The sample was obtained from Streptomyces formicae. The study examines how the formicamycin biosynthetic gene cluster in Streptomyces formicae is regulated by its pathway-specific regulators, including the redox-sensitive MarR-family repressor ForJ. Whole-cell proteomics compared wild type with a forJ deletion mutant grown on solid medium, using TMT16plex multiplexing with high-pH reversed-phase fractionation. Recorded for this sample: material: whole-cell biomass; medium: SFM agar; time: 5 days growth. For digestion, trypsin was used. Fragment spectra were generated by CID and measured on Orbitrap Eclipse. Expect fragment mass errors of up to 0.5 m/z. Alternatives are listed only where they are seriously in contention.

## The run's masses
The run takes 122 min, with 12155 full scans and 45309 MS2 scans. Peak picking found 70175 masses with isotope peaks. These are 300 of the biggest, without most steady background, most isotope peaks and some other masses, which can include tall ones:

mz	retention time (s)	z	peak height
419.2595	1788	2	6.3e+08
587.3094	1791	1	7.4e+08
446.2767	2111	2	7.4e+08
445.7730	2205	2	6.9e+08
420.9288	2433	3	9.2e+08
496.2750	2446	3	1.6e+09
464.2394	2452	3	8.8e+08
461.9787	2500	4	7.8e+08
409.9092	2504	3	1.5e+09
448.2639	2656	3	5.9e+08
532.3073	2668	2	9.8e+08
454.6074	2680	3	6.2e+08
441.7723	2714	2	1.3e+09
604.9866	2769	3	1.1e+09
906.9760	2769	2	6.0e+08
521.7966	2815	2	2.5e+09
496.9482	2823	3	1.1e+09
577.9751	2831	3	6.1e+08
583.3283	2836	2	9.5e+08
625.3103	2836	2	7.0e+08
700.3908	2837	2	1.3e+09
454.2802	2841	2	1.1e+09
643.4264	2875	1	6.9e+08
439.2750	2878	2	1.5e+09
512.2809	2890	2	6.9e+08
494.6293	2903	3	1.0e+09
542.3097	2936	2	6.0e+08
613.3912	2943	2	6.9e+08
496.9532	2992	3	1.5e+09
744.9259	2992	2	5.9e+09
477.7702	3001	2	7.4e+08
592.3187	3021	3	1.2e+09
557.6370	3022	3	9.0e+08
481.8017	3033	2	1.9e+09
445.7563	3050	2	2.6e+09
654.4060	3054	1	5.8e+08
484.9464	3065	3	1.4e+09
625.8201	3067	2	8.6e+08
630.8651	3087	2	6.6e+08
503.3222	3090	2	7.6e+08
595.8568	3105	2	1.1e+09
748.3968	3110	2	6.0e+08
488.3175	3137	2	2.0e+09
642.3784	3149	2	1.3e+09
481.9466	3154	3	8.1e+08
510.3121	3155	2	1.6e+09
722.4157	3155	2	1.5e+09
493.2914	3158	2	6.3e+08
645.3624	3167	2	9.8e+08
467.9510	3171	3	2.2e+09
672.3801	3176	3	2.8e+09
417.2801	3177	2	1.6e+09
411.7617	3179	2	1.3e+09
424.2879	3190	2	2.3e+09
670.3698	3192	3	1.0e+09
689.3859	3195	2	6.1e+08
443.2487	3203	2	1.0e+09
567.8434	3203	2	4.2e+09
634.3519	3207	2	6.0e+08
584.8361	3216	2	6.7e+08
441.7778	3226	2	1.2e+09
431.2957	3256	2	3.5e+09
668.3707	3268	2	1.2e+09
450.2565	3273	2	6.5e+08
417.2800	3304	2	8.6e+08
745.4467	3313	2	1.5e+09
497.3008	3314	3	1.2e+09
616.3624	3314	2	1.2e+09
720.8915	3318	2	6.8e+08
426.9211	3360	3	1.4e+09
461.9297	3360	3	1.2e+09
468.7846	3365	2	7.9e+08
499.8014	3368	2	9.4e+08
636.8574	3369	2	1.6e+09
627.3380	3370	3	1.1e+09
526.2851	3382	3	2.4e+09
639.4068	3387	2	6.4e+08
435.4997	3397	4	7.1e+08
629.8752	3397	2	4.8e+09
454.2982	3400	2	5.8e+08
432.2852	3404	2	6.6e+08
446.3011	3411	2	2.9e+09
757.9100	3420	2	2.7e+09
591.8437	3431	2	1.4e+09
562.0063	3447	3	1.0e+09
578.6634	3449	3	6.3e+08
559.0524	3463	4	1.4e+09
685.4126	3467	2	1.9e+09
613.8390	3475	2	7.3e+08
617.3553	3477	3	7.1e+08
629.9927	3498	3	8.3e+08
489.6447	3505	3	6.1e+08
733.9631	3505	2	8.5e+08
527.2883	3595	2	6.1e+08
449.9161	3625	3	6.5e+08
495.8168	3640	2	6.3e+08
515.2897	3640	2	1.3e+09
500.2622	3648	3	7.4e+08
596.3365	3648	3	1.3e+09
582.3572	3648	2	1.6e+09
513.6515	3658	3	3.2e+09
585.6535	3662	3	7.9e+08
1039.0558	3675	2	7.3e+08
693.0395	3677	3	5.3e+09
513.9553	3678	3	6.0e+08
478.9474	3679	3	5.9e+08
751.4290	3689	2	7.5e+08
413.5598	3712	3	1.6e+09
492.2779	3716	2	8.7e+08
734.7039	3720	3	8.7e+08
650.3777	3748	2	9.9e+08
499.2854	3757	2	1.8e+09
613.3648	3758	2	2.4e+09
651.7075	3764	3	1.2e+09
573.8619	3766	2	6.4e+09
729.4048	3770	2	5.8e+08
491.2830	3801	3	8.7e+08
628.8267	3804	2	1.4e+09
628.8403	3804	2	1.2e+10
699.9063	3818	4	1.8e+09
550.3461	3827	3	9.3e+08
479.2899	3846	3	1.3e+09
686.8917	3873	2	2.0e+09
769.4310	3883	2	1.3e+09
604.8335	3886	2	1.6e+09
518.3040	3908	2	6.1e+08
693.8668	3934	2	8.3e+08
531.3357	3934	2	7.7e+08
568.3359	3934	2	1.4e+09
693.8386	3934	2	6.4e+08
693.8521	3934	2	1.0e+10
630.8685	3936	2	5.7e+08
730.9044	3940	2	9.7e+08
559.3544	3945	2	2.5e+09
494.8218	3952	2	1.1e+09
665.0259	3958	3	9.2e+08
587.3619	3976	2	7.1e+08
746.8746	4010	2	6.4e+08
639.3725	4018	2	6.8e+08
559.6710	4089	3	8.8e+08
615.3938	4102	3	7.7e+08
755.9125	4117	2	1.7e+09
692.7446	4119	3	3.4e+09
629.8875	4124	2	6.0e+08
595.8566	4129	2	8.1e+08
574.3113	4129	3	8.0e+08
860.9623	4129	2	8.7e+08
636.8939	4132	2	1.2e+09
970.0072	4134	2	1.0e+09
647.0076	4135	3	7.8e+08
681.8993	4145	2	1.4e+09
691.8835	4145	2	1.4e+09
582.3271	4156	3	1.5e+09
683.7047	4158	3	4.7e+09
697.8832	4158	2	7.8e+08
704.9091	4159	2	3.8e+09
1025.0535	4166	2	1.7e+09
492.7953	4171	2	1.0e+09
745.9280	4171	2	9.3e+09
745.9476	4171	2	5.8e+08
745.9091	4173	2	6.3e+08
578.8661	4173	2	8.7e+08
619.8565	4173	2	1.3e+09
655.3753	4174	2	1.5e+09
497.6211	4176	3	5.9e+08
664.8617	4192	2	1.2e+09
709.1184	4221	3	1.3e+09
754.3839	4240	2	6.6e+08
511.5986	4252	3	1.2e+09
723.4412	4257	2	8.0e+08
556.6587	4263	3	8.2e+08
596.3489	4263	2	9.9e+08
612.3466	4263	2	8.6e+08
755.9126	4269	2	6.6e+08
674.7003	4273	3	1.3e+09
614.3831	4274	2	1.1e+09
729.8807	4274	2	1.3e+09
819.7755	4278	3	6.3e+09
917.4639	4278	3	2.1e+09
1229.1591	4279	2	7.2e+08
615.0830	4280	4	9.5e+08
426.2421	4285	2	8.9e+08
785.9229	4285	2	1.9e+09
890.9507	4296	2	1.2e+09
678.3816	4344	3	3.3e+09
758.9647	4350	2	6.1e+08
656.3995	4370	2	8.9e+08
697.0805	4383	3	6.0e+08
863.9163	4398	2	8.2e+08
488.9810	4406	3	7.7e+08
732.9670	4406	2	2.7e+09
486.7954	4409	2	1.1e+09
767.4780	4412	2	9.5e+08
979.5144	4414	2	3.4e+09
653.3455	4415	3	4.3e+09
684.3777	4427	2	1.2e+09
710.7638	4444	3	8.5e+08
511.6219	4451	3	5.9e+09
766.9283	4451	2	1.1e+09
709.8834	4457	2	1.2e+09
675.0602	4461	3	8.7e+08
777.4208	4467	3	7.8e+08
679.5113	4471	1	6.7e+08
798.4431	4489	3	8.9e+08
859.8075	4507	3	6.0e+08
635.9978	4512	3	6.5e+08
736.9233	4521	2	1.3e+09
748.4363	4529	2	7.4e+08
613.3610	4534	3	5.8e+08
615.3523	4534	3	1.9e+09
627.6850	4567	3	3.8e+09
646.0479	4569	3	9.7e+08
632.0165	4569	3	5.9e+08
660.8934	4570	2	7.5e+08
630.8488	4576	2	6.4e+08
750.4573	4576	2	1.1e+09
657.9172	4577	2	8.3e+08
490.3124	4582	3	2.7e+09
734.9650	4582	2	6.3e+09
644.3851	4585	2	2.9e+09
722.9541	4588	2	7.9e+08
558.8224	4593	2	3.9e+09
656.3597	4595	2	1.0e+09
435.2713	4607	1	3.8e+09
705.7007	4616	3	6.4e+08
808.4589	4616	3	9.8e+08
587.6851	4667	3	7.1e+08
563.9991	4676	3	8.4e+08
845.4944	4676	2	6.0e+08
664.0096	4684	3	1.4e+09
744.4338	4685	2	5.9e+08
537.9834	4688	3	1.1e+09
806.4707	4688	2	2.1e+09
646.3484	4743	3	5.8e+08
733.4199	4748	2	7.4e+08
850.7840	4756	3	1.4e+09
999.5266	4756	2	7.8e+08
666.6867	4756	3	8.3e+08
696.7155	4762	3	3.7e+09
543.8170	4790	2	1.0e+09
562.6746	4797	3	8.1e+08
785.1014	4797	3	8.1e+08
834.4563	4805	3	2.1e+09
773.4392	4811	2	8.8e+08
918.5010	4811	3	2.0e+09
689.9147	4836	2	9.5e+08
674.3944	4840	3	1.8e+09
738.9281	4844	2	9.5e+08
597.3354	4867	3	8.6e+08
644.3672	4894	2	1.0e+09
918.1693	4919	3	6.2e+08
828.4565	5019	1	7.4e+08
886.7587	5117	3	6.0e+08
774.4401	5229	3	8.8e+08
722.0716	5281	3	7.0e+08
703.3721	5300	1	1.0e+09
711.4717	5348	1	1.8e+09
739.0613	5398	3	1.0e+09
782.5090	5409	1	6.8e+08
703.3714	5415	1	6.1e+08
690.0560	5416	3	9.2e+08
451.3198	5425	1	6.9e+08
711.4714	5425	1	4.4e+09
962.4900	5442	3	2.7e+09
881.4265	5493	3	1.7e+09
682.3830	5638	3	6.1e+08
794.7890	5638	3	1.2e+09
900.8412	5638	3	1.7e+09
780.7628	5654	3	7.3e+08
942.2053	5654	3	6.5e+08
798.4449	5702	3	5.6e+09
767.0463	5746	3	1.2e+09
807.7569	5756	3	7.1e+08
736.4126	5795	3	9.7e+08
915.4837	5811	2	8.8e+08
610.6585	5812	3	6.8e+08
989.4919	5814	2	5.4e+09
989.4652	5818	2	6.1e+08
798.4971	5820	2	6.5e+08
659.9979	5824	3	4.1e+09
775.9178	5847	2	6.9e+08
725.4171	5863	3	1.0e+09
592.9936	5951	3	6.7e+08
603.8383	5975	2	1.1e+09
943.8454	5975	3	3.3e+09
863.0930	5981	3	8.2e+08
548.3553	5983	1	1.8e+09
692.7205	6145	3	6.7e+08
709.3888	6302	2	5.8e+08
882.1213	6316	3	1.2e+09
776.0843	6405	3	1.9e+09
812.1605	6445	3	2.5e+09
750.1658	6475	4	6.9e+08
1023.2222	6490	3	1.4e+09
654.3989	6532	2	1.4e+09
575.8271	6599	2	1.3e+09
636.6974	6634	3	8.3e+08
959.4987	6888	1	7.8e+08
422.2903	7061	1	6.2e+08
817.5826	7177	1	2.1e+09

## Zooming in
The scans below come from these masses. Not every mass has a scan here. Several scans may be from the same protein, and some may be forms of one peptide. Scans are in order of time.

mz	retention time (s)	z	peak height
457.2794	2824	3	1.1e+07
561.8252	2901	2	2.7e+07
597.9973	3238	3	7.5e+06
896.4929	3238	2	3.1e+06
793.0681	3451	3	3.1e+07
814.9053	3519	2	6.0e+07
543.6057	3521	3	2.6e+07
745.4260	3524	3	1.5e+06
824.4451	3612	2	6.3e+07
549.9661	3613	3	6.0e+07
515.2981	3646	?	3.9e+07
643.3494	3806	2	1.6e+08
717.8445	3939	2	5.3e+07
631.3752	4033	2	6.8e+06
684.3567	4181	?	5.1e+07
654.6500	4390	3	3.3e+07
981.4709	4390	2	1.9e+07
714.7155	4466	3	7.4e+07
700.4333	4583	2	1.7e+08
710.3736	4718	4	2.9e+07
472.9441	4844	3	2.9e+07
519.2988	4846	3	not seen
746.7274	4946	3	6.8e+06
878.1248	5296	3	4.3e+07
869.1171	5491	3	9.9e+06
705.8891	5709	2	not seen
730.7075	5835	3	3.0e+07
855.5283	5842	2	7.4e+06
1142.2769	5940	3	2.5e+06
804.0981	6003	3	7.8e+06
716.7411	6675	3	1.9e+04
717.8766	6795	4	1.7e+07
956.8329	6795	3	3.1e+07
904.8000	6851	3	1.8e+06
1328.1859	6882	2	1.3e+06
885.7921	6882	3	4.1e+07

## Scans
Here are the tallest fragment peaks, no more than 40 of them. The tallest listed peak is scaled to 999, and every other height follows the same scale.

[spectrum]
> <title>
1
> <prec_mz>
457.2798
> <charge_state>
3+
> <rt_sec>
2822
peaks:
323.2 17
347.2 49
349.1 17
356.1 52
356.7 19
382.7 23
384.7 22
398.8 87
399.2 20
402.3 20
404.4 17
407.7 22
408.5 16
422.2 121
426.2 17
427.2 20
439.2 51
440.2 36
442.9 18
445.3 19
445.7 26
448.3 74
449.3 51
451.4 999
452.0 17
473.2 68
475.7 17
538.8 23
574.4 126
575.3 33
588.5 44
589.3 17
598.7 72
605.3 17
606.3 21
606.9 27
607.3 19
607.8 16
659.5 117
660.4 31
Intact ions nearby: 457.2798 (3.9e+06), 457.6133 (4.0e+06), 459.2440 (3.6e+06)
Possible peptides:
- (tmtpro)-VLAAHTAVQR	confident
Source protein: Uncharacterized protein (KY5_1008, A0A291Q3F3)
Peak labels: b5²⁺ (398.8), y3 (402.3), parent-H2O³⁺ (451.4), y4 (473.2), y5 (574.4), y5+i (575.3), b3 (588.5), b3+i (589.3), b4 (659.5), b4+i (660.4)

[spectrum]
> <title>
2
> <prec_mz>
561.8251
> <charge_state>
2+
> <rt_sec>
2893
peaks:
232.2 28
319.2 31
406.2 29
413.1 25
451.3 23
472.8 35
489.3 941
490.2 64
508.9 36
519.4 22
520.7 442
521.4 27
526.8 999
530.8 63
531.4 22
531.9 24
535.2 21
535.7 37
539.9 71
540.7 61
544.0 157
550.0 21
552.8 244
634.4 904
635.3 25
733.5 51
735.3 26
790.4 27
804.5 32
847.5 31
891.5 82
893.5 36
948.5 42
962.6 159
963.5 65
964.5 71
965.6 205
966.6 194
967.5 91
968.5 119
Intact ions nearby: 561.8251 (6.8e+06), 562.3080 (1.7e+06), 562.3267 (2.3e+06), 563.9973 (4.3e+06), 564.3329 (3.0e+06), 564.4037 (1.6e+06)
Possible peptides:
- (tmtpro)-TIDVGGTR	confident
Source protein: cAMP-binding proteins-catabolite gene activator and regulatory subunit of cAMP-dependent protein kinase (KY5_5379, A0A291QFU9)
Peak labels: b1 (406.2), y5 (489.3), y5+i (490.2), b2 (519.4), parent-H2O²⁺ (552.8), b3 (634.4), b3+i (635.3), b4 (733.5), b5 (790.4), b6 (847.5), b7 (948.5)

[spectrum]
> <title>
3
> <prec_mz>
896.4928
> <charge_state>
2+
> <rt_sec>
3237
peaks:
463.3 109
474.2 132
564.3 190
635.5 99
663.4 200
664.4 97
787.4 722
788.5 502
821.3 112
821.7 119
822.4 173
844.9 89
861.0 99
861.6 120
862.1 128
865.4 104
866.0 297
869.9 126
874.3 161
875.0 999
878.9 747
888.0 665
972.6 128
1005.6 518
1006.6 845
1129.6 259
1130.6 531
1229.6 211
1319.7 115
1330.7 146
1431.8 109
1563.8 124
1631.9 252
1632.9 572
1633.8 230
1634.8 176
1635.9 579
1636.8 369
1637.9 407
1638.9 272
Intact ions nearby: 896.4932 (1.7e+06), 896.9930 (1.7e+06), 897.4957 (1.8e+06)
Possible peptides:
- (tmtpro)-GTTVGTAIPSETTPR	fairly confident
Source protein: ABC transporter ATP-binding protein (KY5_5019, A0A291QEU7)
Peak labels: b2 (463.3), y4 (474.2), b3 (564.3), a4 (635.5), b4 (663.4), b4+i (664.4), y7 (787.4), b6 (821.3), parent-H2O²⁺ (888.0), b8 (1005.6), y11 (1129.6)

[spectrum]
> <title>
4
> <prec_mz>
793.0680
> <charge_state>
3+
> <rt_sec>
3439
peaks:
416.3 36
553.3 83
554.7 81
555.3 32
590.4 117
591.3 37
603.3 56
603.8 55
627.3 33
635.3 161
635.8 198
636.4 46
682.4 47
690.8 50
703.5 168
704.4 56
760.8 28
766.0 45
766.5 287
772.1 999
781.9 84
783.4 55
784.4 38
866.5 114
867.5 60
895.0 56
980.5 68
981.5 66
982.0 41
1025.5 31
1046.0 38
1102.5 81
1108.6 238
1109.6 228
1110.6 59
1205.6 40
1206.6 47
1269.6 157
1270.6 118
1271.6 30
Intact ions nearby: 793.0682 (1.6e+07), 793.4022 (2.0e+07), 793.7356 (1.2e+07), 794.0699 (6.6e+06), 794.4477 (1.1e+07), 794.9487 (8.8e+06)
Possible peptides:
- (tmtpro)-VADLYNQPM(ox)NQTEHQLR	confident
Source protein: cAMP-binding proteins-catabolite gene activator and regulatory subunit of cAMP-dependent protein kinase (KY5_5379, A0A291QFU9)
Peak labels: y3 (416.3), y4 (553.3), b3 (590.4), b3+i (591.3), b8²⁺ (603.3), y10²⁺ or y15³⁺ (635.3), y5 (682.4), b4 (703.5), b4+i (704.4), y6 (783.4), b5 (866.5), b5+i (867.5), b6 (980.5), y8 (1025.5), b15²⁺ (1046.0), b16²⁺ (1102.5), b7 (1108.6), b8 (1205.6), y10 (1269.6), y10+i (1270.6)

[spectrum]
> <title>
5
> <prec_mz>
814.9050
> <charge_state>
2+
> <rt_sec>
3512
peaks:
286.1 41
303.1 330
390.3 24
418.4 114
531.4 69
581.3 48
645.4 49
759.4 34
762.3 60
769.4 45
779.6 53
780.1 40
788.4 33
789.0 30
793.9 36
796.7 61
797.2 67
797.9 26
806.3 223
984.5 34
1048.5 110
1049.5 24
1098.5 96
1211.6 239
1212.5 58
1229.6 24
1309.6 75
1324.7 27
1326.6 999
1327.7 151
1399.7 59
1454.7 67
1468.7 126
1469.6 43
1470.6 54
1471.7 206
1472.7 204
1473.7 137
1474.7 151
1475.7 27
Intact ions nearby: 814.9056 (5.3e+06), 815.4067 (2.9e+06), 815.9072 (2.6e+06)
Possible peptides:
- (tmtpro)-LLNNC(cam)EYDQR	confident
Source protein: cAMP-binding proteins-catabolite gene activator and regulatory subunit of cAMP-dependent protein kinase (KY5_5379, A0A291QFU9)
Peak labels: y2-NH3 (286.1), y2 (303.1), a1 (390.3), b1 (418.4), b2 (531.4), y4 (581.3), b3 (645.4), b4 (759.4), y7 (984.5), b6 (1048.5), b6+i (1049.5), y8 (1098.5), y9 (1211.6), y9+i (1212.5), b8-NH3 (1309.6), b8 (1326.6), b8+i (1327.7), b9 (1454.7)

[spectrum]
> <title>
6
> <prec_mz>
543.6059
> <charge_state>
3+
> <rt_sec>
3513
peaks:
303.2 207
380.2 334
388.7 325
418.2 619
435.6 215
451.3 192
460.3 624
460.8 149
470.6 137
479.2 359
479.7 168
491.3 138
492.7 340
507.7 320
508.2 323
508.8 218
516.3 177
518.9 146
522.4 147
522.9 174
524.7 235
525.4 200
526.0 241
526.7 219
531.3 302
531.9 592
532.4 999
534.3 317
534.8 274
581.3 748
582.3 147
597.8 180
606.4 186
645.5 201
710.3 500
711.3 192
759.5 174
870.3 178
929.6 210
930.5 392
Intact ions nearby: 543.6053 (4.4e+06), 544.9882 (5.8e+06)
Same neutral mass as scan 5, in a different charge state and at about the same time. Recurring here: that scan's b2, b3, b4, y2 and y4.
Possible peptides:
- (tmtpro)-LLNNC(cam)EYDQR	confident
Source protein: cAMP-binding proteins-catabolite gene activator and regulatory subunit of cAMP-dependent protein kinase (KY5_5379, A0A291QFU9)
Peak labels: y2 (303.2), y3 (418.2), y6²⁺ (435.6), b5-H2O²⁺ (451.3), b5²⁺ (460.3), y7²⁺ (492.7), b6²⁺ (524.7), b2 (531.3), y4 (581.3), y4+i (582.3), y9²⁺ or b7²⁺ (606.4), b3 (645.5), y5 (710.3), y5+i (711.3), b4 (759.5), y6 (870.3)

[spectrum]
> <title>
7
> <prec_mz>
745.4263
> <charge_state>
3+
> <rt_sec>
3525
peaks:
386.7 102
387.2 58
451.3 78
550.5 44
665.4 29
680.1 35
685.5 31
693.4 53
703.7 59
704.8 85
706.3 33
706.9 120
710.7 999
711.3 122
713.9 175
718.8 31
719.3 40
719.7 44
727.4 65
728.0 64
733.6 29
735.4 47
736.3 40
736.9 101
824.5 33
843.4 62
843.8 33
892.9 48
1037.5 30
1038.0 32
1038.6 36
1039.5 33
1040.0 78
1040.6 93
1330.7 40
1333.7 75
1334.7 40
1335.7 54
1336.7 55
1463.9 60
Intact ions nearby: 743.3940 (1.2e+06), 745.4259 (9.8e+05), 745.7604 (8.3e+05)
Possible peptides:
- (tmtpro)-VRPDGVTAPVDSADVK(tmtpro)	fairly confident
Source protein: Uncharacterized protein (KY5_1008, A0A291Q3F3)
Peak labels: b4²⁺ (386.7), y1 (451.3), y2 (550.5), y3 (665.4), y11²⁺ (703.7), b11²⁺ (706.9), y4 (736.9), b14²⁺ (843.4), y7 (1037.5)

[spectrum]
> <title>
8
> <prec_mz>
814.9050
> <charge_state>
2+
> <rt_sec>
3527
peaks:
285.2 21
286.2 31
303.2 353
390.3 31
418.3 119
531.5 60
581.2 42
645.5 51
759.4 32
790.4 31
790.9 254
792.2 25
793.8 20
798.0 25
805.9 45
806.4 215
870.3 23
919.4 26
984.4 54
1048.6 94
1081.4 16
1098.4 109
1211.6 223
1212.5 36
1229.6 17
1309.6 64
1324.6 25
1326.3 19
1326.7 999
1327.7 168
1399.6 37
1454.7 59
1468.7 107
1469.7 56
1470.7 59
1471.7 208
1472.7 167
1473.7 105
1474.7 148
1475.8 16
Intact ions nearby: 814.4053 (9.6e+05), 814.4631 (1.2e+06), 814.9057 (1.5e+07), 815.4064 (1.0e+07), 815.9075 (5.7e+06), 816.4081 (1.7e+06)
Same precursor as scan 5 and at about the same time. The peaks in common include scan 5's b6, b8, b9, y2, y4, y7, y8 and y9.
Possible peptides:
- (tmtpro)-LLNNC(cam)EYDQR	confident
Source protein: cAMP-binding proteins-catabolite gene activator and regulatory subunit of cAMP-dependent protein kinase (KY5_5379, A0A291QFU9)
Peak labels: y2-H2O (285.2), y2-NH3 (286.2), y2 (303.2), a1 (390.3), b1 or y3 (418.3), b2 (531.5), y4 (581.2), b3 (645.5), b4 (759.4), parent-H2O²⁺ (805.9), y6 (870.3), b5 (919.4), y7 (984.4), b6 (1048.6), y8-NH3 (1081.4), y8 (1098.4), y9 (1211.6), y9+i (1212.5), b8-NH3 (1309.6), b8 (1326.7), b8+i (1327.7), b9 (1454.7)

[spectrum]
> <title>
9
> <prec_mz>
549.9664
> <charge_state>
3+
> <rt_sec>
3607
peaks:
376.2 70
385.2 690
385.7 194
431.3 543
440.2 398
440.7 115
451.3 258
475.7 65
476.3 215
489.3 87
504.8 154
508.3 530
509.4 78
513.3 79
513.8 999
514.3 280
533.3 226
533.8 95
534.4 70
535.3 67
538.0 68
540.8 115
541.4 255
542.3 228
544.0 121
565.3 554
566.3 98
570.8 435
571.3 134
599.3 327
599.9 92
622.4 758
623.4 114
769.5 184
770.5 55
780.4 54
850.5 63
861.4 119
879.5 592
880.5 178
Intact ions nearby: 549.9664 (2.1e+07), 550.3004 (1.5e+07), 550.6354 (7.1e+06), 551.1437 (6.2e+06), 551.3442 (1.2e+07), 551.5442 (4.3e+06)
Possible peptides:
- (tmtpro)-SGDESVFGGGK(tmtpro)	confident
Source protein: Urease subunit alpha (ureC, A0A291Q0W6)
Peak labels: y5-H2O²⁺ (376.2), y5²⁺ (385.2), b6-H2O²⁺ or b2-H2O (431.3), b6²⁺ (440.2), y1 (451.3), b7-H2O²⁺ (504.8), y2 (508.3), y2+i (509.4), b7²⁺ (513.8), b8-H2O²⁺ (533.3), parent-H2O³⁺ (544.0), y3 (565.3), y3+i (566.3), b9²⁺ (570.8), b10²⁺ (599.3), y4 (622.4), y4+i (623.4), y5 (769.5), y5+i (770.5), b5 (780.4), b6-H2O (861.4), b6 (879.5), b6+i (880.5)

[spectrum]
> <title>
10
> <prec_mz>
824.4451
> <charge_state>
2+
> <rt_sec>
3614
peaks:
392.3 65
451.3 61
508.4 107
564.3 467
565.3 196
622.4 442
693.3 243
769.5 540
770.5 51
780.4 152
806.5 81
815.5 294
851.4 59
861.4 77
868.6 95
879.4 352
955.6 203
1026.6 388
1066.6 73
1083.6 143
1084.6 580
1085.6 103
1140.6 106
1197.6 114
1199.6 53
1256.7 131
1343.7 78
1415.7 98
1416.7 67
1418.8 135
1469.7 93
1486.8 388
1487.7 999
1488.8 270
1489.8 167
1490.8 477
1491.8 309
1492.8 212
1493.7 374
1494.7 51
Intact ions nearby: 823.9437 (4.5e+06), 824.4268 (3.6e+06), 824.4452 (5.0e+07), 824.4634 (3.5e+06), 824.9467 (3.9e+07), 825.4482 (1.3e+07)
The same neutral mass as scan 9, at another charge and at about the same time. The peaks in common include scan 9's b5, b6, y1, y2, y4 and y5.
Possible peptides:
- (tmtpro)-SGDESVFGGGK(tmtpro)	confident
Source protein: Urease subunit alpha (ureC, A0A291Q0W6)
Peak labels: b1 (392.3), y1 (451.3), y2 (508.4), b3 (564.3), y4 (622.4), b4 (693.3), y5 (769.5), y5+i (770.5), b5 (780.4), parent-H2O²⁺ (815.5), b6-H2O (861.4), y6 (868.6), b6 (879.4), y7 (955.6), b7 (1026.6), y8-H2O (1066.6), b8 (1083.6), y8 (1084.6), y8+i (1085.6), b9 (1140.6), b10 (1197.6), y9 (1199.6), y10 (1256.7)

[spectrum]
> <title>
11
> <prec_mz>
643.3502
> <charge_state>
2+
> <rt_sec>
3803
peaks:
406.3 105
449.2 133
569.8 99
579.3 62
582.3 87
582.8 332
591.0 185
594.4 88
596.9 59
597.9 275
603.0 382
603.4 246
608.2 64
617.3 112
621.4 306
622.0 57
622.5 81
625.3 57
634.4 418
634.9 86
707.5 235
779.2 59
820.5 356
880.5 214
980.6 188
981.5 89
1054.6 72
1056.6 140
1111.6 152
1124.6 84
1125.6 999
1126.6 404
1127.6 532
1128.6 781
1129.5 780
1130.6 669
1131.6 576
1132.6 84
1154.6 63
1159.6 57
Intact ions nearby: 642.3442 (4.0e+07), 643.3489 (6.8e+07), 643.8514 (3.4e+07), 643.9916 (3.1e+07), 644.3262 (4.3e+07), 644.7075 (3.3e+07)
Possible peptides:
- (tmtpro)-TTSIIC(cam)MR	leaning
- (tmtpro)-TTSILC(cam)MR	doubtful
Mass alone cannot separate the I and L versions.
Source protein: cAMP-binding proteins-catabolite gene activator and regulatory subunit of cAMP-dependent protein kinase (KY5_5379, A0A291QFU9)
Peak labels for the first candidate: b1 (406.3), y3-NH3 (449.2), y4 (579.3), b3 (594.4), parent-H2O²⁺ (634.4), b4 (707.5), b5 (820.5), y7 (880.5), b6 (980.6), b6+i (981.5), b7 (1111.6)

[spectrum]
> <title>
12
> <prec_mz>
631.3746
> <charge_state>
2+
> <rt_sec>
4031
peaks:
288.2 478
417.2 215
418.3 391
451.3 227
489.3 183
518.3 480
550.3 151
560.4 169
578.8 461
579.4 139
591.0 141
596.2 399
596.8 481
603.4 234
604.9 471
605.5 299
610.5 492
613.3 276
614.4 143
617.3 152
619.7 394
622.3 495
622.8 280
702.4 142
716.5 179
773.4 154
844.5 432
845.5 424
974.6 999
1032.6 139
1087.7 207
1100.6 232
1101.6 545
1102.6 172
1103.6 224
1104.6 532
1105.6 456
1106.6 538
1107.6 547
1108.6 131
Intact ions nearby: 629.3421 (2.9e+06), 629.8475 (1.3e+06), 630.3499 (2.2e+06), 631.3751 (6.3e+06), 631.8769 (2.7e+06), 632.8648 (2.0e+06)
Possible peptides:
- (tmtpro)-LAAGVEELR	confident
Source protein: Decarboxylase (KY5_2967c, A0A291Q925)
Peak labels: y2 (288.2), y3 (417.2), b1 (418.3), b2 (489.3), b3 (560.4), b4 (617.3), parent-H2O²⁺ (622.3), y6 (702.4), b5 (716.5), y7 (773.4), y8 (844.5), b7 (974.6), b8 (1087.7)

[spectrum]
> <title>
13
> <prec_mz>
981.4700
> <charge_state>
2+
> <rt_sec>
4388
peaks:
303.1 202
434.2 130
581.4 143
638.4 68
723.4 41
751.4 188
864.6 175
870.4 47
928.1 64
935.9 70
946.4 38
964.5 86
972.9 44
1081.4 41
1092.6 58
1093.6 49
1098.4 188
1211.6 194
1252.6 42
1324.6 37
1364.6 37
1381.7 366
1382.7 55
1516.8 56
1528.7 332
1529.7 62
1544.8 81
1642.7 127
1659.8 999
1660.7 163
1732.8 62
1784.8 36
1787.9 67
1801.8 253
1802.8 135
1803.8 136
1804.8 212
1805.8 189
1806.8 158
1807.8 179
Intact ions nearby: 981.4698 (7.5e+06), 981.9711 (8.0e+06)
Against scan 6, this peptide measures about 333.13 Da heavier. Recurring here: that scan's y2 and y6. Shifted by that mass: scan 6's b2 to 864.6 (b5 here), b4 to 1092.6 (b7 here).
Possible peptides:
- (tmtpro)-EFGLLNNC(cam)EYDQR	confident
Source protein: cAMP-binding proteins-catabolite gene activator and regulatory subunit of cAMP-dependent protein kinase (KY5_5379, A0A291QFU9)
Peak labels: y2 (303.1), b1 (434.2), b2 or y4 (581.4), b3 (638.4), a4 (723.4), b4 (751.4), b5 (864.6), y6 (870.4), y8-NH3 (1081.4), b7 (1092.6), b7+i (1093.6), y8 (1098.4), y9 (1211.6), b8 (1252.6), y10 (1324.6), y11 or b9 (1381.7), a10 (1516.8), y12 (1528.7), y12+i (1529.7), b10 (1544.8), b11-NH3 (1642.7), b11 (1659.8), b11+i (1660.7), b12 (1787.9)

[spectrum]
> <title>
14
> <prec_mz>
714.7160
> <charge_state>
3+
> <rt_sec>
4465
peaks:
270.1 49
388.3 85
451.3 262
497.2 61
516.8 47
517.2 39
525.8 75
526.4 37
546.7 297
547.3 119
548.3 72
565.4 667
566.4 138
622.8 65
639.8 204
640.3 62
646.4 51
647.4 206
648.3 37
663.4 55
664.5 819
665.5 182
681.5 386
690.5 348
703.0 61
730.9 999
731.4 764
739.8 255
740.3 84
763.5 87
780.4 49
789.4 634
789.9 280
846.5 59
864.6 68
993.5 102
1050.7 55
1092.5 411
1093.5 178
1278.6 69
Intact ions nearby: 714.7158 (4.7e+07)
Possible peptides:
- (tmtpro)-EGSGDDAGVWTVVNK(tmtpro)	confident
Source protein: Endonuclease NucS (nucS, A0A291QGE5)
Peak labels: y1 (451.3), b8²⁺ (497.2), y6²⁺ (525.8), b9²⁺ (546.7), y2 (565.4), y2+i (566.4), b10²⁺ or y9²⁺ (639.8), y3-H2O (646.4), y3-NH3 (647.4), y3-NH3+i (648.3), y3 (664.5), y3+i (665.5), b11-H2O²⁺ (681.5), b11²⁺ (690.5), b12-H2O²⁺ (730.9), b12²⁺ (739.8), y4 (763.5), b13-H2O²⁺ (780.4), b13²⁺ (789.4), y5 (864.6), b8 (993.5), y6 (1050.7), b9 (1092.5), b9+i (1093.5), b10 (1278.6)

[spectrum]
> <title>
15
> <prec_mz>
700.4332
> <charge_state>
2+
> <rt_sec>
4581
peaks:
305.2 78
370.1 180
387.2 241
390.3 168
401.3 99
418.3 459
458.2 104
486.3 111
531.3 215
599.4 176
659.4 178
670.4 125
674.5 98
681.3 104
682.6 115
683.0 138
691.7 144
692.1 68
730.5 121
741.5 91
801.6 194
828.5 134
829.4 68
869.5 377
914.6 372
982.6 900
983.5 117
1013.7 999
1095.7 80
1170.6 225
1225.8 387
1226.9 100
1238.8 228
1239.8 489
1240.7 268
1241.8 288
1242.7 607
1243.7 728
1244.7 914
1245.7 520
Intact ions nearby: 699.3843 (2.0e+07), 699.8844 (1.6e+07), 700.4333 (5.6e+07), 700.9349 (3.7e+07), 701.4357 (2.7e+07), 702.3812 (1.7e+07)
Possible peptides:
- (tmtpro)-IIQAALVPDR	confident
Source protein: Methionyl-tRNA formyltransferase (fmt, A0A291Q3C6)
Peak labels: y3-NH3 (370.1), y3 (387.2), a1 (390.3), b1 (418.3), y4 (486.3), b2 (531.3), y5 (599.4), b3 (659.4), y6 (670.4), parent-H2O²⁺ (691.7), b4 (730.5), y7 (741.5), b5 (801.6), y8 (869.5), b6 (914.6), y9 (982.6), y9+i (983.5), b7 (1013.7), b9 (1225.8), b9+i (1226.9)

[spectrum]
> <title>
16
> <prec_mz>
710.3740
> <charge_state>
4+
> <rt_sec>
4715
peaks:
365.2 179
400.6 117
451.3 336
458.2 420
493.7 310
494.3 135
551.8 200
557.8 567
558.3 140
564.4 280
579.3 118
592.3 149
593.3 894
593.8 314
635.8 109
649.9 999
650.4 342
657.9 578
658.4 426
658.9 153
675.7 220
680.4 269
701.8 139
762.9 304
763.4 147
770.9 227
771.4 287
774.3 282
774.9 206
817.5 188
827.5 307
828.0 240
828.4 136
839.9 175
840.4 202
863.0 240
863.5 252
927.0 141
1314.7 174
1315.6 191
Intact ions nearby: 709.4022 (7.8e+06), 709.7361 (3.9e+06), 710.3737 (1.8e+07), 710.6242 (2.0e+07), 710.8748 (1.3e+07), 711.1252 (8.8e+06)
Possible peptides:
- (tmtpro)-DGDHADAQALLLPDTALHTAAYVR	confident
Source protein: Decarboxylase (KY5_2967c, A0A291Q925)
Peak labels: b4²⁺ (365.2), b5²⁺ (400.6), b6²⁺ (458.2), b7²⁺ (493.7), y10²⁺ (551.8), b8²⁺ (557.8), a3 (564.4), y5 (579.3), b3 (592.3), b9²⁺ (593.3), b10²⁺ (649.9), y12²⁺ (657.9), y6 (680.4), b12²⁺ (762.9), y14²⁺ (770.9), y7 (817.5), y15²⁺ (827.5), y16²⁺ (863.0), y17²⁺ (927.0), y12 (1314.7)

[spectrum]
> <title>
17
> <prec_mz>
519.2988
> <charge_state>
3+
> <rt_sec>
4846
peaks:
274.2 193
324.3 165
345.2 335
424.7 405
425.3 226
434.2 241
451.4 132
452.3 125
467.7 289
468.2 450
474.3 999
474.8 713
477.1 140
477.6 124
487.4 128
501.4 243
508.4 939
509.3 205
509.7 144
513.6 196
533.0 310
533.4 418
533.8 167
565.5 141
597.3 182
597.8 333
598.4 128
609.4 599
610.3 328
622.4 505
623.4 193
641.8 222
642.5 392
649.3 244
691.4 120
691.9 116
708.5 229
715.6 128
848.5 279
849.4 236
Possible peptides:
- (tmtpro)-FLGPEVTYAVR	confident
Source protein: OmpA-like domain-containing protein (KY5_5146, A0A291QFB2)
Peak labels: y2 (274.2), y3 (345.2), b5²⁺ (424.7), y8²⁺ (468.2), b6²⁺ (474.3), y9-H2O²⁺ (487.4), y4 (508.4), y4+i (509.3), parent-H2O³⁺ (513.6), b2 (565.5), y5 (609.4), b3 (622.4), b3+i (623.4), b9²⁺ (641.8), b10²⁺ (691.9), y6 (708.5), b5 (848.5)

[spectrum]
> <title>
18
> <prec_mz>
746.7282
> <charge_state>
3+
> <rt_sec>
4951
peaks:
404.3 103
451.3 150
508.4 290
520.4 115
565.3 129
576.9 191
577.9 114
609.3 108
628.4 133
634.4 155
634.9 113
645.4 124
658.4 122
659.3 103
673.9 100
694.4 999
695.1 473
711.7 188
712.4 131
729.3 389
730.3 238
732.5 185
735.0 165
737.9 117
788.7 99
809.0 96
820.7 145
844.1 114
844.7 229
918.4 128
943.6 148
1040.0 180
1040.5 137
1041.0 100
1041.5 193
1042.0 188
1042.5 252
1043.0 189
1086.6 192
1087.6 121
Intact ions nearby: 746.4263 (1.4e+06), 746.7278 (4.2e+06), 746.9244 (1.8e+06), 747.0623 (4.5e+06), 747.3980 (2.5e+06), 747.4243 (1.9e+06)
Possible peptides:
- (tmtpro)-VFGFTDDLGSYSHGK(tmtpro)	confident
Source protein: OmpA-like domain-containing protein (KY5_5146, A0A291QFB2)
Peak labels: b1 (404.3), y1 (451.3), y2 (508.4), y7²⁺ (520.4), y8²⁺ (576.9), y3-NH3 (628.4), y9²⁺ (634.4), y3 (645.4), y4 (732.5), b12-H2O²⁺ (788.7), y13²⁺ (844.7), a6 (943.6), b7 (1086.6), b7+i (1087.6)

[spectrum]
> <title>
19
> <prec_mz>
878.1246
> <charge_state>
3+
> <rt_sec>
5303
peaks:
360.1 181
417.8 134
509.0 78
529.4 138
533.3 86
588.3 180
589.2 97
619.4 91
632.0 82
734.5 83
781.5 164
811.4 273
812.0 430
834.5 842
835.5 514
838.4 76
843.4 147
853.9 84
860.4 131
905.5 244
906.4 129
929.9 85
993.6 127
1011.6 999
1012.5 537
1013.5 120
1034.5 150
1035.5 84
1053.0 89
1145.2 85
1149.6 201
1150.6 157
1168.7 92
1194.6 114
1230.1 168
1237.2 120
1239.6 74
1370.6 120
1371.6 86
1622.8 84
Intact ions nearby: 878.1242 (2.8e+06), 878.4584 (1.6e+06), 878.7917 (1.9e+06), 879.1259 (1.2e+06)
Possible peptides:
- (tmtpro)-VEFTTEPFDLDEAPAHALVAR	confident
Source protein: Thiamine-binding protein domain-containing protein (KY5_6540, A0A291QJ18)
Peak labels: y8²⁺ (417.8), y5 (529.4), b2 (533.3), y12²⁺ (632.0), b4 (781.5), y15²⁺ (811.4), y8 (834.5), y8+i (835.5), y9 (905.5), y9+i (906.4), b6-H2O (993.6), b6 (1011.6), b6+i (1012.5), y10 (1034.5), y10+i (1035.5), y11 (1149.6), y11+i (1150.6), b19²⁺ (1194.6), b20²⁺ (1230.1), b9 (1370.6), b9+i (1371.6)

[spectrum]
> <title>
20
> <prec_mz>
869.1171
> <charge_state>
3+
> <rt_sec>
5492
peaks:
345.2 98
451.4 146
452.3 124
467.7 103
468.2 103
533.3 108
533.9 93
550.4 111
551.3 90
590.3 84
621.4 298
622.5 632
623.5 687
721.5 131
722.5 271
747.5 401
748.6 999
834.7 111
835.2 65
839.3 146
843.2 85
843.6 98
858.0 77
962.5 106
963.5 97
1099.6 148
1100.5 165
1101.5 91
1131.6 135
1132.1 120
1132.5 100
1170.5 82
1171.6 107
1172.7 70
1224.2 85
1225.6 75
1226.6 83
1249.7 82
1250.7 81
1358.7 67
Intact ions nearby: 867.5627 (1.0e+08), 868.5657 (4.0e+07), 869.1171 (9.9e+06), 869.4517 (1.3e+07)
Possible peptides:
- (tmtpro)-EATSSTALLAWAHSAC(cam)ALDGLR	tentative
Source protein: Uncharacterized protein (KY5_1008, A0A291Q3F3), if the peptide is right
Peak labels: y3 (345.2), b8²⁺ (533.3), y10²⁺ (550.4), y9 (962.5), y10 (1099.6), y11 (1170.5), b10 (1249.7), b10+i (1250.7)

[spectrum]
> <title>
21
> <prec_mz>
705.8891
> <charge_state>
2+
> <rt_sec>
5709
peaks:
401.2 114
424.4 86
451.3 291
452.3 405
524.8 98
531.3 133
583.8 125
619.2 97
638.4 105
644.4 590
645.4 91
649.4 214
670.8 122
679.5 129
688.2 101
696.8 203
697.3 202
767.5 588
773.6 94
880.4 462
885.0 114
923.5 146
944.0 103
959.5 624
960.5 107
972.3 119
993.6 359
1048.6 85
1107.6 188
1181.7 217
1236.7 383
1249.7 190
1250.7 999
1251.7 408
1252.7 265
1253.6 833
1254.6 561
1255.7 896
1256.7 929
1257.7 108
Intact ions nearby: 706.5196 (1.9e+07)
Possible peptides:
- (tmtpro)-FWEILNER	confident
Source protein: Putative ABC transporter ATP-binding protein (KY5_3245c, A0A291Q9V4)
Peak labels: y3-NH3 (401.2), a1 (424.4), b1 (452.3), y4 (531.3), b2 (638.4), y5 (644.4), y5+i (645.4), parent-H2O²⁺ (696.8), b3 (767.5), y6 (773.6), b4 (880.4), y7 (959.5), y7+i (960.5), b5 (993.6), b6 (1107.6), b7 (1236.7)

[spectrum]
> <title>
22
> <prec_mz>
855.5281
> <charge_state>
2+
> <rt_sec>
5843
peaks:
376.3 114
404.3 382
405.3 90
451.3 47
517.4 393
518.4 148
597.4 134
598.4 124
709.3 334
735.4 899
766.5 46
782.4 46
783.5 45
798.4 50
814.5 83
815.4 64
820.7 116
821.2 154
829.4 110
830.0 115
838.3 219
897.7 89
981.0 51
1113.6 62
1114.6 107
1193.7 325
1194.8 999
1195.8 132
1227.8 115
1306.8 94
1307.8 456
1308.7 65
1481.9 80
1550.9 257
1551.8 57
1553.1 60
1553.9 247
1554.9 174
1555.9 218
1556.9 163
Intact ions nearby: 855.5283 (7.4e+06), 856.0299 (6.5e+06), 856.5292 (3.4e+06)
Possible peptides:
- (tmtpro)-VIPAELGELPVLR	leaning
Source protein: cAMP-binding proteins-catabolite gene activator and regulatory subunit of cAMP-dependent protein kinase (KY5_5379, A0A291QFU9), if the peptide is right
Peak labels: a1 (376.3), b1 (404.3), b1+i (405.3), b2 (517.4), b2+i (518.4), y5 or y11²⁺ (597.4), y7-NH3 (766.5), b5 (814.5), b8 (1113.6), y11 (1193.7), y12 (1306.8)

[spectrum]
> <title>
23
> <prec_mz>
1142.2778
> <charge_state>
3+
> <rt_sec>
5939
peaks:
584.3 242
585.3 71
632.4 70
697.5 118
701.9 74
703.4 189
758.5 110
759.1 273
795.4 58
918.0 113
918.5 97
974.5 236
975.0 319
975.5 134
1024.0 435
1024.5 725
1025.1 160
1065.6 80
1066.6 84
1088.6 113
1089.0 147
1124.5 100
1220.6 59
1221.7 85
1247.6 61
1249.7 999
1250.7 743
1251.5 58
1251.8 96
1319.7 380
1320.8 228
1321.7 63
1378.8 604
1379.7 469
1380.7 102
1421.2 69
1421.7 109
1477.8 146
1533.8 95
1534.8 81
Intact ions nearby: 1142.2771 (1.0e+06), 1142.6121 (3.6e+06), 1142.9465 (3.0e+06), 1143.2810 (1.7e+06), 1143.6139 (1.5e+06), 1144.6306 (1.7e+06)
Possible peptides:
- (tmtpro)-VEVAPDSFAVTIDGELVEPSPAAELPLAQR	fairly confident
Source protein: Urease subunit alpha (ureC, A0A291Q0W6)
Peak labels: y5 (584.3), y5+i (585.3), b3 (632.4), y6 (697.5), b4 (703.4), b15²⁺ (918.0), b16²⁺ or a7 (974.5), b17²⁺ (1024.5), y10 (1065.6), b18²⁺ (1089.0), b9 (1220.6), y12 (1249.7), y12+i (1250.7), b10 (1319.7), b10+i (1320.8), y13 (1378.8), y13+i (1379.7), b25²⁺ (1421.7), y14 (1477.8), b12 (1533.8), b12+i (1534.8)

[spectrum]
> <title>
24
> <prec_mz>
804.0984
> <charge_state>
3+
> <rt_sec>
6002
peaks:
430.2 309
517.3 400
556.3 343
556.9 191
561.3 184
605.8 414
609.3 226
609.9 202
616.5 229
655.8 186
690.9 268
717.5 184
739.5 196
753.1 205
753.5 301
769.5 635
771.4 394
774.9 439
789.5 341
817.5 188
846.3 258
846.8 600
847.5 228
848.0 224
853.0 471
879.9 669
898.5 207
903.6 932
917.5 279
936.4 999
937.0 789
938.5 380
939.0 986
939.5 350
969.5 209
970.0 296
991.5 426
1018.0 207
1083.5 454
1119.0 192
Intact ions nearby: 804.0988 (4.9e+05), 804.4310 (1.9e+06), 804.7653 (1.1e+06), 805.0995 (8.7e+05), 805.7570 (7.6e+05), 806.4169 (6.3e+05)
Possible peptides:
- (tmtpro)-AGAELADEVGFTEVTVSALAR	fairly confident
Source protein: HTH tetR-type domain-containing protein (KY5_6886c, A0A291QKA4)
Peak labels: y4 (430.2), y5 (517.3), b10²⁺ (609.3), y6 (616.5), y7 (717.5), b6 (817.5), b16-H2O²⁺ (938.5), b17²⁺ (991.5), y20²⁺ (1018.0), b19²⁺ (1083.5), b20²⁺ (1119.0)

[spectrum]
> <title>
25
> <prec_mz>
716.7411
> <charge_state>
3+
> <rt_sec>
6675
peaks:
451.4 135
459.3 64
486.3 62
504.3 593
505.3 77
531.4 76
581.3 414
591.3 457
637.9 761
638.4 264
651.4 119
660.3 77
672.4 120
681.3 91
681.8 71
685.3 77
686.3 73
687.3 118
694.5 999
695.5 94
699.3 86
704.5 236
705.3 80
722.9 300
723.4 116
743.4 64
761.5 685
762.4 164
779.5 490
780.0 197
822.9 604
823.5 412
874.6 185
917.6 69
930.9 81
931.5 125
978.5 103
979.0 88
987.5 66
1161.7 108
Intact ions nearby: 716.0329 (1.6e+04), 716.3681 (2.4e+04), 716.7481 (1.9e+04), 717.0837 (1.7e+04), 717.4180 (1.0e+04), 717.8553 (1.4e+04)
Possible peptides:
- (tmtpro)-LISADLDELIGLSDTLR	confident
Source protein: ABC transporter ATP-binding protein (KY5_5019, A0A291QEU7)
Peak labels: b6²⁺ (459.3), y4-H2O (486.3), y4 (504.3), y4+i (505.3), b2 (531.4), b8²⁺ (581.3), y5 (591.3), b9²⁺ (637.9), y6-NH3 (687.3), b10²⁺ (694.5), y6 (704.5), b11²⁺ (722.9), y7-H2O (743.4), y7 (761.5), y7+i (762.4), b12²⁺ (779.5), b13²⁺ (822.9), y8 (874.6), b6 (917.6), b15²⁺ (931.5), b16-H2O²⁺ (978.5), b8 (1161.7)

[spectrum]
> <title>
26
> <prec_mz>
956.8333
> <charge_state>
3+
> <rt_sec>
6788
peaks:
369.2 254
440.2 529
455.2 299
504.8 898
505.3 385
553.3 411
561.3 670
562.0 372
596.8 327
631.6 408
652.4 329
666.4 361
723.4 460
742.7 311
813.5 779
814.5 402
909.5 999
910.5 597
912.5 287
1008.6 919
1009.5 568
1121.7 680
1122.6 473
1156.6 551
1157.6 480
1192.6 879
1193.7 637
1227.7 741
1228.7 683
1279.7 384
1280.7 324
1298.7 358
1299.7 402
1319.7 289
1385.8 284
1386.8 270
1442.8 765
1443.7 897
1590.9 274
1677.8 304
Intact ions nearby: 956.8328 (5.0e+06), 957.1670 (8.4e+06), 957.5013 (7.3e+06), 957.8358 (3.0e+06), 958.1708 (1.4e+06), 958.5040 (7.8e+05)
Possible peptides:
- (tmtpro)-EFAAGEVLASFGSAADEVFLLAHGR	confident
Source protein: cAMP-binding proteins-catabolite gene activator and regulatory subunit of cAMP-dependent protein kinase (KY5_5379, A0A291QFU9)
Peak labels: y3 (369.2), y4 (440.2), b6²⁺ (455.2), y5 (553.3), b3 (652.4), y6 (666.4), b4 (723.4), b12²⁺ (742.7), y7 (813.5), y7+i (814.5), b6 (909.5), b6+i (910.5), y8 (912.5), b7 (1008.6), b7+i (1009.5), b8 (1121.7), b8+i (1122.6), y10 (1156.6), y10+i (1157.6), b9 (1192.6), b9+i (1193.7), y11 (1227.7), y11+i (1228.7), b10 (1279.7), b10+i (1280.7), y12 (1298.7), b23²⁺ (1319.7), y13 (1385.8), y13+i (1386.8), y14 (1442.8)

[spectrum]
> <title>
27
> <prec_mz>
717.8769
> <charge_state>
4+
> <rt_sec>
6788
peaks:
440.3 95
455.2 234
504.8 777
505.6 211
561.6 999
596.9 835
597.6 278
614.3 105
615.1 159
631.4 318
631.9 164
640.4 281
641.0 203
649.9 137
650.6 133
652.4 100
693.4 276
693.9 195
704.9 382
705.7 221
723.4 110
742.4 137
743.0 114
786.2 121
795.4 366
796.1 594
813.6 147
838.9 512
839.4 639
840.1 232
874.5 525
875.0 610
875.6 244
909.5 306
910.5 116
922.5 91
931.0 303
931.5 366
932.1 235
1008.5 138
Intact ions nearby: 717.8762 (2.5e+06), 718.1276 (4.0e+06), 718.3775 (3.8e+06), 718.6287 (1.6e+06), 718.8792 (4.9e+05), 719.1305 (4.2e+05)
Same neutral mass as scan 26, at another charge and at about the same time. Shared peaks include that scan's b3, b4, b6, b7, b12²⁺, y4 and y7.
Possible peptides:
- (tmtpro)-EFAAGEVLASFGSAADEVFLLAHGR	confident
Source protein: cAMP-binding proteins-catabolite gene activator and regulatory subunit of cAMP-dependent protein kinase (KY5_5379, A0A291QFU9)
Peak labels: y4 (440.3), y11²⁺ (614.3), y12²⁺ (649.9), b3 (652.4), y13²⁺ (693.4), b4 (723.4), b12²⁺ (742.4), b13²⁺ (786.2), y15²⁺ or y7-H2O (795.4), y7 (813.6), y16²⁺ (839.4), y17²⁺ (874.5), b6 (909.5), b6+i (910.5), y18²⁺ (931.0), b7 (1008.5)

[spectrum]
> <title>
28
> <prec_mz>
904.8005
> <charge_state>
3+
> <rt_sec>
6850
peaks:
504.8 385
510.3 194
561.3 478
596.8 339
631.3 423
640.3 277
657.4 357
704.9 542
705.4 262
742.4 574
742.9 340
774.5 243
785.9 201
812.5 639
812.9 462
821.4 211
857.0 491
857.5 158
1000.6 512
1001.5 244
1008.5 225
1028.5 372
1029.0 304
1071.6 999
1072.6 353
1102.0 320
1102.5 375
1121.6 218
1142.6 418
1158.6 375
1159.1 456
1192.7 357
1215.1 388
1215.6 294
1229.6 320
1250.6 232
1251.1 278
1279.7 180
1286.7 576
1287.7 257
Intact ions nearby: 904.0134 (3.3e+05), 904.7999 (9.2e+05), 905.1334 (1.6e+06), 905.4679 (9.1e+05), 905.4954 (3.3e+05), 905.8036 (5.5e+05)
Compared with scan 26, the neutral mass is about 156.10 Da lighter. Shared peaks include that scan's b7, b8, b9, b10 and b12²⁺. Moved by the same mass: scan 26's y6 to 510.3 (y5 here), y7 to 657.4 (y6 here), y10 to 1000.6 (y9 here), y11 to 1071.6 (y10 here), y12 to 1142.6 (y11 here).
Possible peptides:
- (tmtpro)-EFAAGEVLASFGSAADEVFLLAHG	fairly confident
Source protein: cAMP-binding proteins-catabolite gene activator and regulatory subunit of cAMP-dependent protein kinase (KY5_5379, A0A291QFU9)
Peak labels: y5 (510.3), y6 (657.4), b4-H2O (705.4), b12²⁺ (742.4), b13²⁺ (785.9), b14-H2O²⁺ (812.5), b14²⁺ (821.4), b15²⁺ (857.0), y9 (1000.6), y9+i (1001.5), b7 (1008.5), b18²⁺ (1028.5), y10 (1071.6), y10+i (1072.6), b19²⁺ (1102.5), b8 (1121.6), y11 (1142.6), b20²⁺ (1158.6), b9 (1192.7), b21²⁺ (1215.1), y12 (1229.6), b22²⁺ (1251.1), b10 (1279.7), y13 (1286.7), y13+i (1287.7)

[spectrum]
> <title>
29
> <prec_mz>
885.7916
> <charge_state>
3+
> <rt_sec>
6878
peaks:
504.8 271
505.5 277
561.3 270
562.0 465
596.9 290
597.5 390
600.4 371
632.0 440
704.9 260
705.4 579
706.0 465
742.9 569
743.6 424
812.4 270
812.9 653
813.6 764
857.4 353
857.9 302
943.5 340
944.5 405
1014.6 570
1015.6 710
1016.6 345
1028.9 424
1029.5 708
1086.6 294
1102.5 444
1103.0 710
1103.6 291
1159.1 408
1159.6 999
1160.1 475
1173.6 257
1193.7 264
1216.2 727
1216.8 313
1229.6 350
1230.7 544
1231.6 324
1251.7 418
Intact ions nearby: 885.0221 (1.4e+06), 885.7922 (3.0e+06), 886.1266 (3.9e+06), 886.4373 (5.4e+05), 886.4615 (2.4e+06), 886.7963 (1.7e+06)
Against scan 28, this peptide measures about 57.03 Da lighter. The peaks in common include that scan's b15²⁺, b18²⁺, b19²⁺ and b20²⁺. Moved by the same mass: scan 28's y6 to 600.4 (y5 here), y9 to 943.5 (y8 here), y10 to 1014.6 (y9 here), y13 to 1229.6 (y12 here).
Possible peptides:
- (tmtpro)-EFAAGEVLASFGSAADEVFLLAH	tentative
Source protein: cAMP-binding proteins-catabolite gene activator and regulatory subunit of cAMP-dependent protein kinase (KY5_5379, A0A291QFU9), if the peptide is right
Peak labels: b7²⁺ (504.8), b8²⁺ (561.3), b9²⁺ (596.9), y5 (600.4), b11-H2O²⁺ (704.9), b14-H2O²⁺ (812.4), b15²⁺ (857.4), y8 (943.5), y9 (1014.6), b18²⁺ (1028.9), b19²⁺ (1102.5), b20²⁺ (1159.1), y12 (1229.6)

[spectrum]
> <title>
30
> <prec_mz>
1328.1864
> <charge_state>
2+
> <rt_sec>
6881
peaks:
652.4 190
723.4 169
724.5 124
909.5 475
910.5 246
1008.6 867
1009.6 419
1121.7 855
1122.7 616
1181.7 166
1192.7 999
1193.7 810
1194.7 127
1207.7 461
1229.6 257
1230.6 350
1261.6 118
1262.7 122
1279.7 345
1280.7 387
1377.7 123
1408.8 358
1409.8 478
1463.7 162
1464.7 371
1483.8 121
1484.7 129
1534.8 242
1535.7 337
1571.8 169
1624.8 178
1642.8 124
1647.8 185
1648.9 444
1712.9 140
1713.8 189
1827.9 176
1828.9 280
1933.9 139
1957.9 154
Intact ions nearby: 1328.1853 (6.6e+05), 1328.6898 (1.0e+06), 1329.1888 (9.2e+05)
Relative to scan 28, this peptide measures about 57.02 Da lighter. Recurring here: scan 28's b7, b8, b9 and b10. Moved by the same mass: scan 28's y13 to 1229.6 (y12 here).
Possible peptides:
- (tmtpro)-EFAAGEVLASFGSAADEVFLLAH	confident
Source protein: cAMP-binding proteins-catabolite gene activator and regulatory subunit of cAMP-dependent protein kinase (KY5_5379, A0A291QFU9)
Peak labels: b3 (652.4), b4 (723.4), b6 (909.5), b6+i (910.5), b7 (1008.6), b7+i (1009.6), b8 (1121.7), b8+i (1122.7), b9 (1192.7), b9+i (1193.7), y12 (1229.6), b10-H2O (1261.6), b10-NH3 (1262.7), b10 (1279.7), b11-H2O (1408.8), y14 (1463.7), b12 (1483.8), b12+i (1484.7), y15 (1534.8), y16 (1647.8), b15 (1712.9), b16 (1827.9)

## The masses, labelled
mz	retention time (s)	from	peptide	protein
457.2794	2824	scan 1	(tmtpro)-VLAAHTAVQR	Uncharacterized protein (A0A291Q3F3)
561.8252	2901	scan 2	(tmtpro)-TIDVGGTR	cAMP-binding proteins-catabolite gene activator and regulatory subunit of cAMP-dependent protein kinase (A0A291QFU9)
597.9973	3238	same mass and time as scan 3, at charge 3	(tmtpro)-GTTVGTAIPSETTPR	ABC transporter ATP-binding protein (A0A291QEU7)
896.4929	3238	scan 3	(tmtpro)-GTTVGTAIPSETTPR	ABC transporter ATP-binding protein (A0A291QEU7)
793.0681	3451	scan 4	(tmtpro)-VADLYNQPM(ox)NQTEHQLR	cAMP-binding proteins-catabolite gene activator and regulatory subunit of cAMP-dependent protein kinase (A0A291QFU9)
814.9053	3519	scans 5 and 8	(tmtpro)-LLNNC(cam)EYDQR	cAMP-binding proteins-catabolite gene activator and regulatory subunit of cAMP-dependent protein kinase (A0A291QFU9)
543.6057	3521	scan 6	(tmtpro)-LLNNC(cam)EYDQR	cAMP-binding proteins-catabolite gene activator and regulatory subunit of cAMP-dependent protein kinase (A0A291QFU9)
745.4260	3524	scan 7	(tmtpro)-VRPDGVTAPVDSADVK(tmtpro)	Uncharacterized protein (A0A291Q3F3)
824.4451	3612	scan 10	(tmtpro)-SGDESVFGGGK(tmtpro)	ureC
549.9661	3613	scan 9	(tmtpro)-SGDESVFGGGK(tmtpro)	ureC
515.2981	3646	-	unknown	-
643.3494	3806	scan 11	(tmtpro)-TTSIIC(cam)MR (I or L uncertain)	cAMP-binding proteins-catabolite gene activator and regulatory subunit of cAMP-dependent protein kinase (A0A291QFU9)
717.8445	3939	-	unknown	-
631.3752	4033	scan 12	(tmtpro)-LAAGVEELR	Decarboxylase (A0A291Q925)
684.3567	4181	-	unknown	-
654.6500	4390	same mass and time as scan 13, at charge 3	(tmtpro)-EFGLLNNC(cam)EYDQR	cAMP-binding proteins-catabolite gene activator and regulatory subunit of cAMP-dependent protein kinase (A0A291QFU9)
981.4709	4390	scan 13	(tmtpro)-EFGLLNNC(cam)EYDQR	cAMP-binding proteins-catabolite gene activator and regulatory subunit of cAMP-dependent protein kinase (A0A291QFU9)
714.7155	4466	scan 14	(tmtpro)-EGSGDDAGVWTVVNK(tmtpro)	nucS
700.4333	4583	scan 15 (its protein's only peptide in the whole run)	(tmtpro)-IIQAALVPDR	fmt (rests on one peptide)
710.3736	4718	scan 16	(tmtpro)-DGDHADAQALLLPDTALHTAAYVR	Decarboxylase (A0A291Q925)
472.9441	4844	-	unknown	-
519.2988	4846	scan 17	(tmtpro)-FLGPEVTYAVR	OmpA-like domain-containing protein (A0A291QFB2)
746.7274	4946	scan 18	(tmtpro)-VFGFTDDLGSYSHGK(tmtpro)	OmpA-like domain-containing protein (A0A291QFB2)
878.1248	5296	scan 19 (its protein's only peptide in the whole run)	(tmtpro)-VEFTTEPFDLDEAPAHALVAR	Thiamine-binding protein domain-containing protein (A0A291QJ18) (rests on one peptide)
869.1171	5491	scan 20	(tmtpro)-EATSSTALLAWAHSAC(cam)ALDGLR (uncertain)	Uncharacterized protein (A0A291Q3F3), if the peptide is right
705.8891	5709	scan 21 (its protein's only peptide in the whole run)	(tmtpro)-FWEILNER	Putative ABC transporter ATP-binding protein (A0A291Q9V4) (rests on one peptide)
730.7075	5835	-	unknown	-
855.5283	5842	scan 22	(tmtpro)-VIPAELGELPVLR (uncertain)	cAMP-binding proteins-catabolite gene activator and regulatory subunit of cAMP-dependent protein kinase (A0A291QFU9), if the peptide is right
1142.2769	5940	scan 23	(tmtpro)-VEVAPDSFAVTIDGELVEPSPAAELPLAQR	ureC
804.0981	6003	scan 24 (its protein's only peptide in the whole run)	(tmtpro)-AGAELADEVGFTEVTVSALAR	HTH tetR-type domain-containing protein (A0A291QKA4) (rests on one peptide)
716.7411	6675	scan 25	(tmtpro)-LISADLDELIGLSDTLR	ABC transporter ATP-binding protein (A0A291QEU7)
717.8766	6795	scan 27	(tmtpro)-EFAAGEVLASFGSAADEVFLLAHGR	cAMP-binding proteins-catabolite gene activator and regulatory subunit of cAMP-dependent protein kinase (A0A291QFU9)
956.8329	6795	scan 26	(tmtpro)-EFAAGEVLASFGSAADEVFLLAHGR	cAMP-binding proteins-catabolite gene activator and regulatory subunit of cAMP-dependent protein kinase (A0A291QFU9)
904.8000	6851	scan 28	(tmtpro)-EFAAGEVLASFGSAADEVFLLAHG	cAMP-binding proteins-catabolite gene activator and regulatory subunit of cAMP-dependent protein kinase (A0A291QFU9)
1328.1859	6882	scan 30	(tmtpro)-EFAAGEVLASFGSAADEVFLLAH	cAMP-binding proteins-catabolite gene activator and regulatory subunit of cAMP-dependent protein kinase (A0A291QFU9)
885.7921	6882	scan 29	(tmtpro)-EFAAGEVLASFGSAADEVFLLAH (uncertain)	cAMP-binding proteins-catabolite gene activator and regulatory subunit of cAMP-dependent protein kinase (A0A291QFU9), if the peptide is right

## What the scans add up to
- Scans 1 and 7: 2 peptides of Uncharacterized protein (KY5_1008, A0A291Q3F3). These scans cover residues 49-58 and 437-452 of its 675 residues. Scan 20 may belong here too.
- Scans 2, 4, 5, 6, 8, 11, 13, 26, 27, 28 and 30: 8 peptides of cAMP-binding proteins-catabolite gene activator and regulatory subunit of cAMP-dependent protein kinase (KY5_5379, A0A291QFU9). These scans cover residues 115-139, 269-285, 304-316, 365-372 and 394-401 of its 468 residues. Scans 22 and 29 may belong here too.
- Scans 3 and 25: 2 peptides of ABC transporter ATP-binding protein (KY5_5019, A0A291QEU7). These scans cover residues 196-210 and 438-454 of its 507 residues.
- Scans 9, 10 and 23: 2 peptides of Urease subunit alpha (ureC, A0A291Q0W6). These scans cover residues 43-53 and 540-569 of its 573 residues.
- Scans 12 and 16: 2 peptides of Decarboxylase (KY5_2967c, A0A291Q925). These scans cover residues 56-64 and 174-197 of its 245 residues.
- Scans 17 and 18: 2 peptides of OmpA-like domain-containing protein (KY5_5146, A0A291QFB2). These scans cover residues 134-148 and 165-175 of its 211 residues.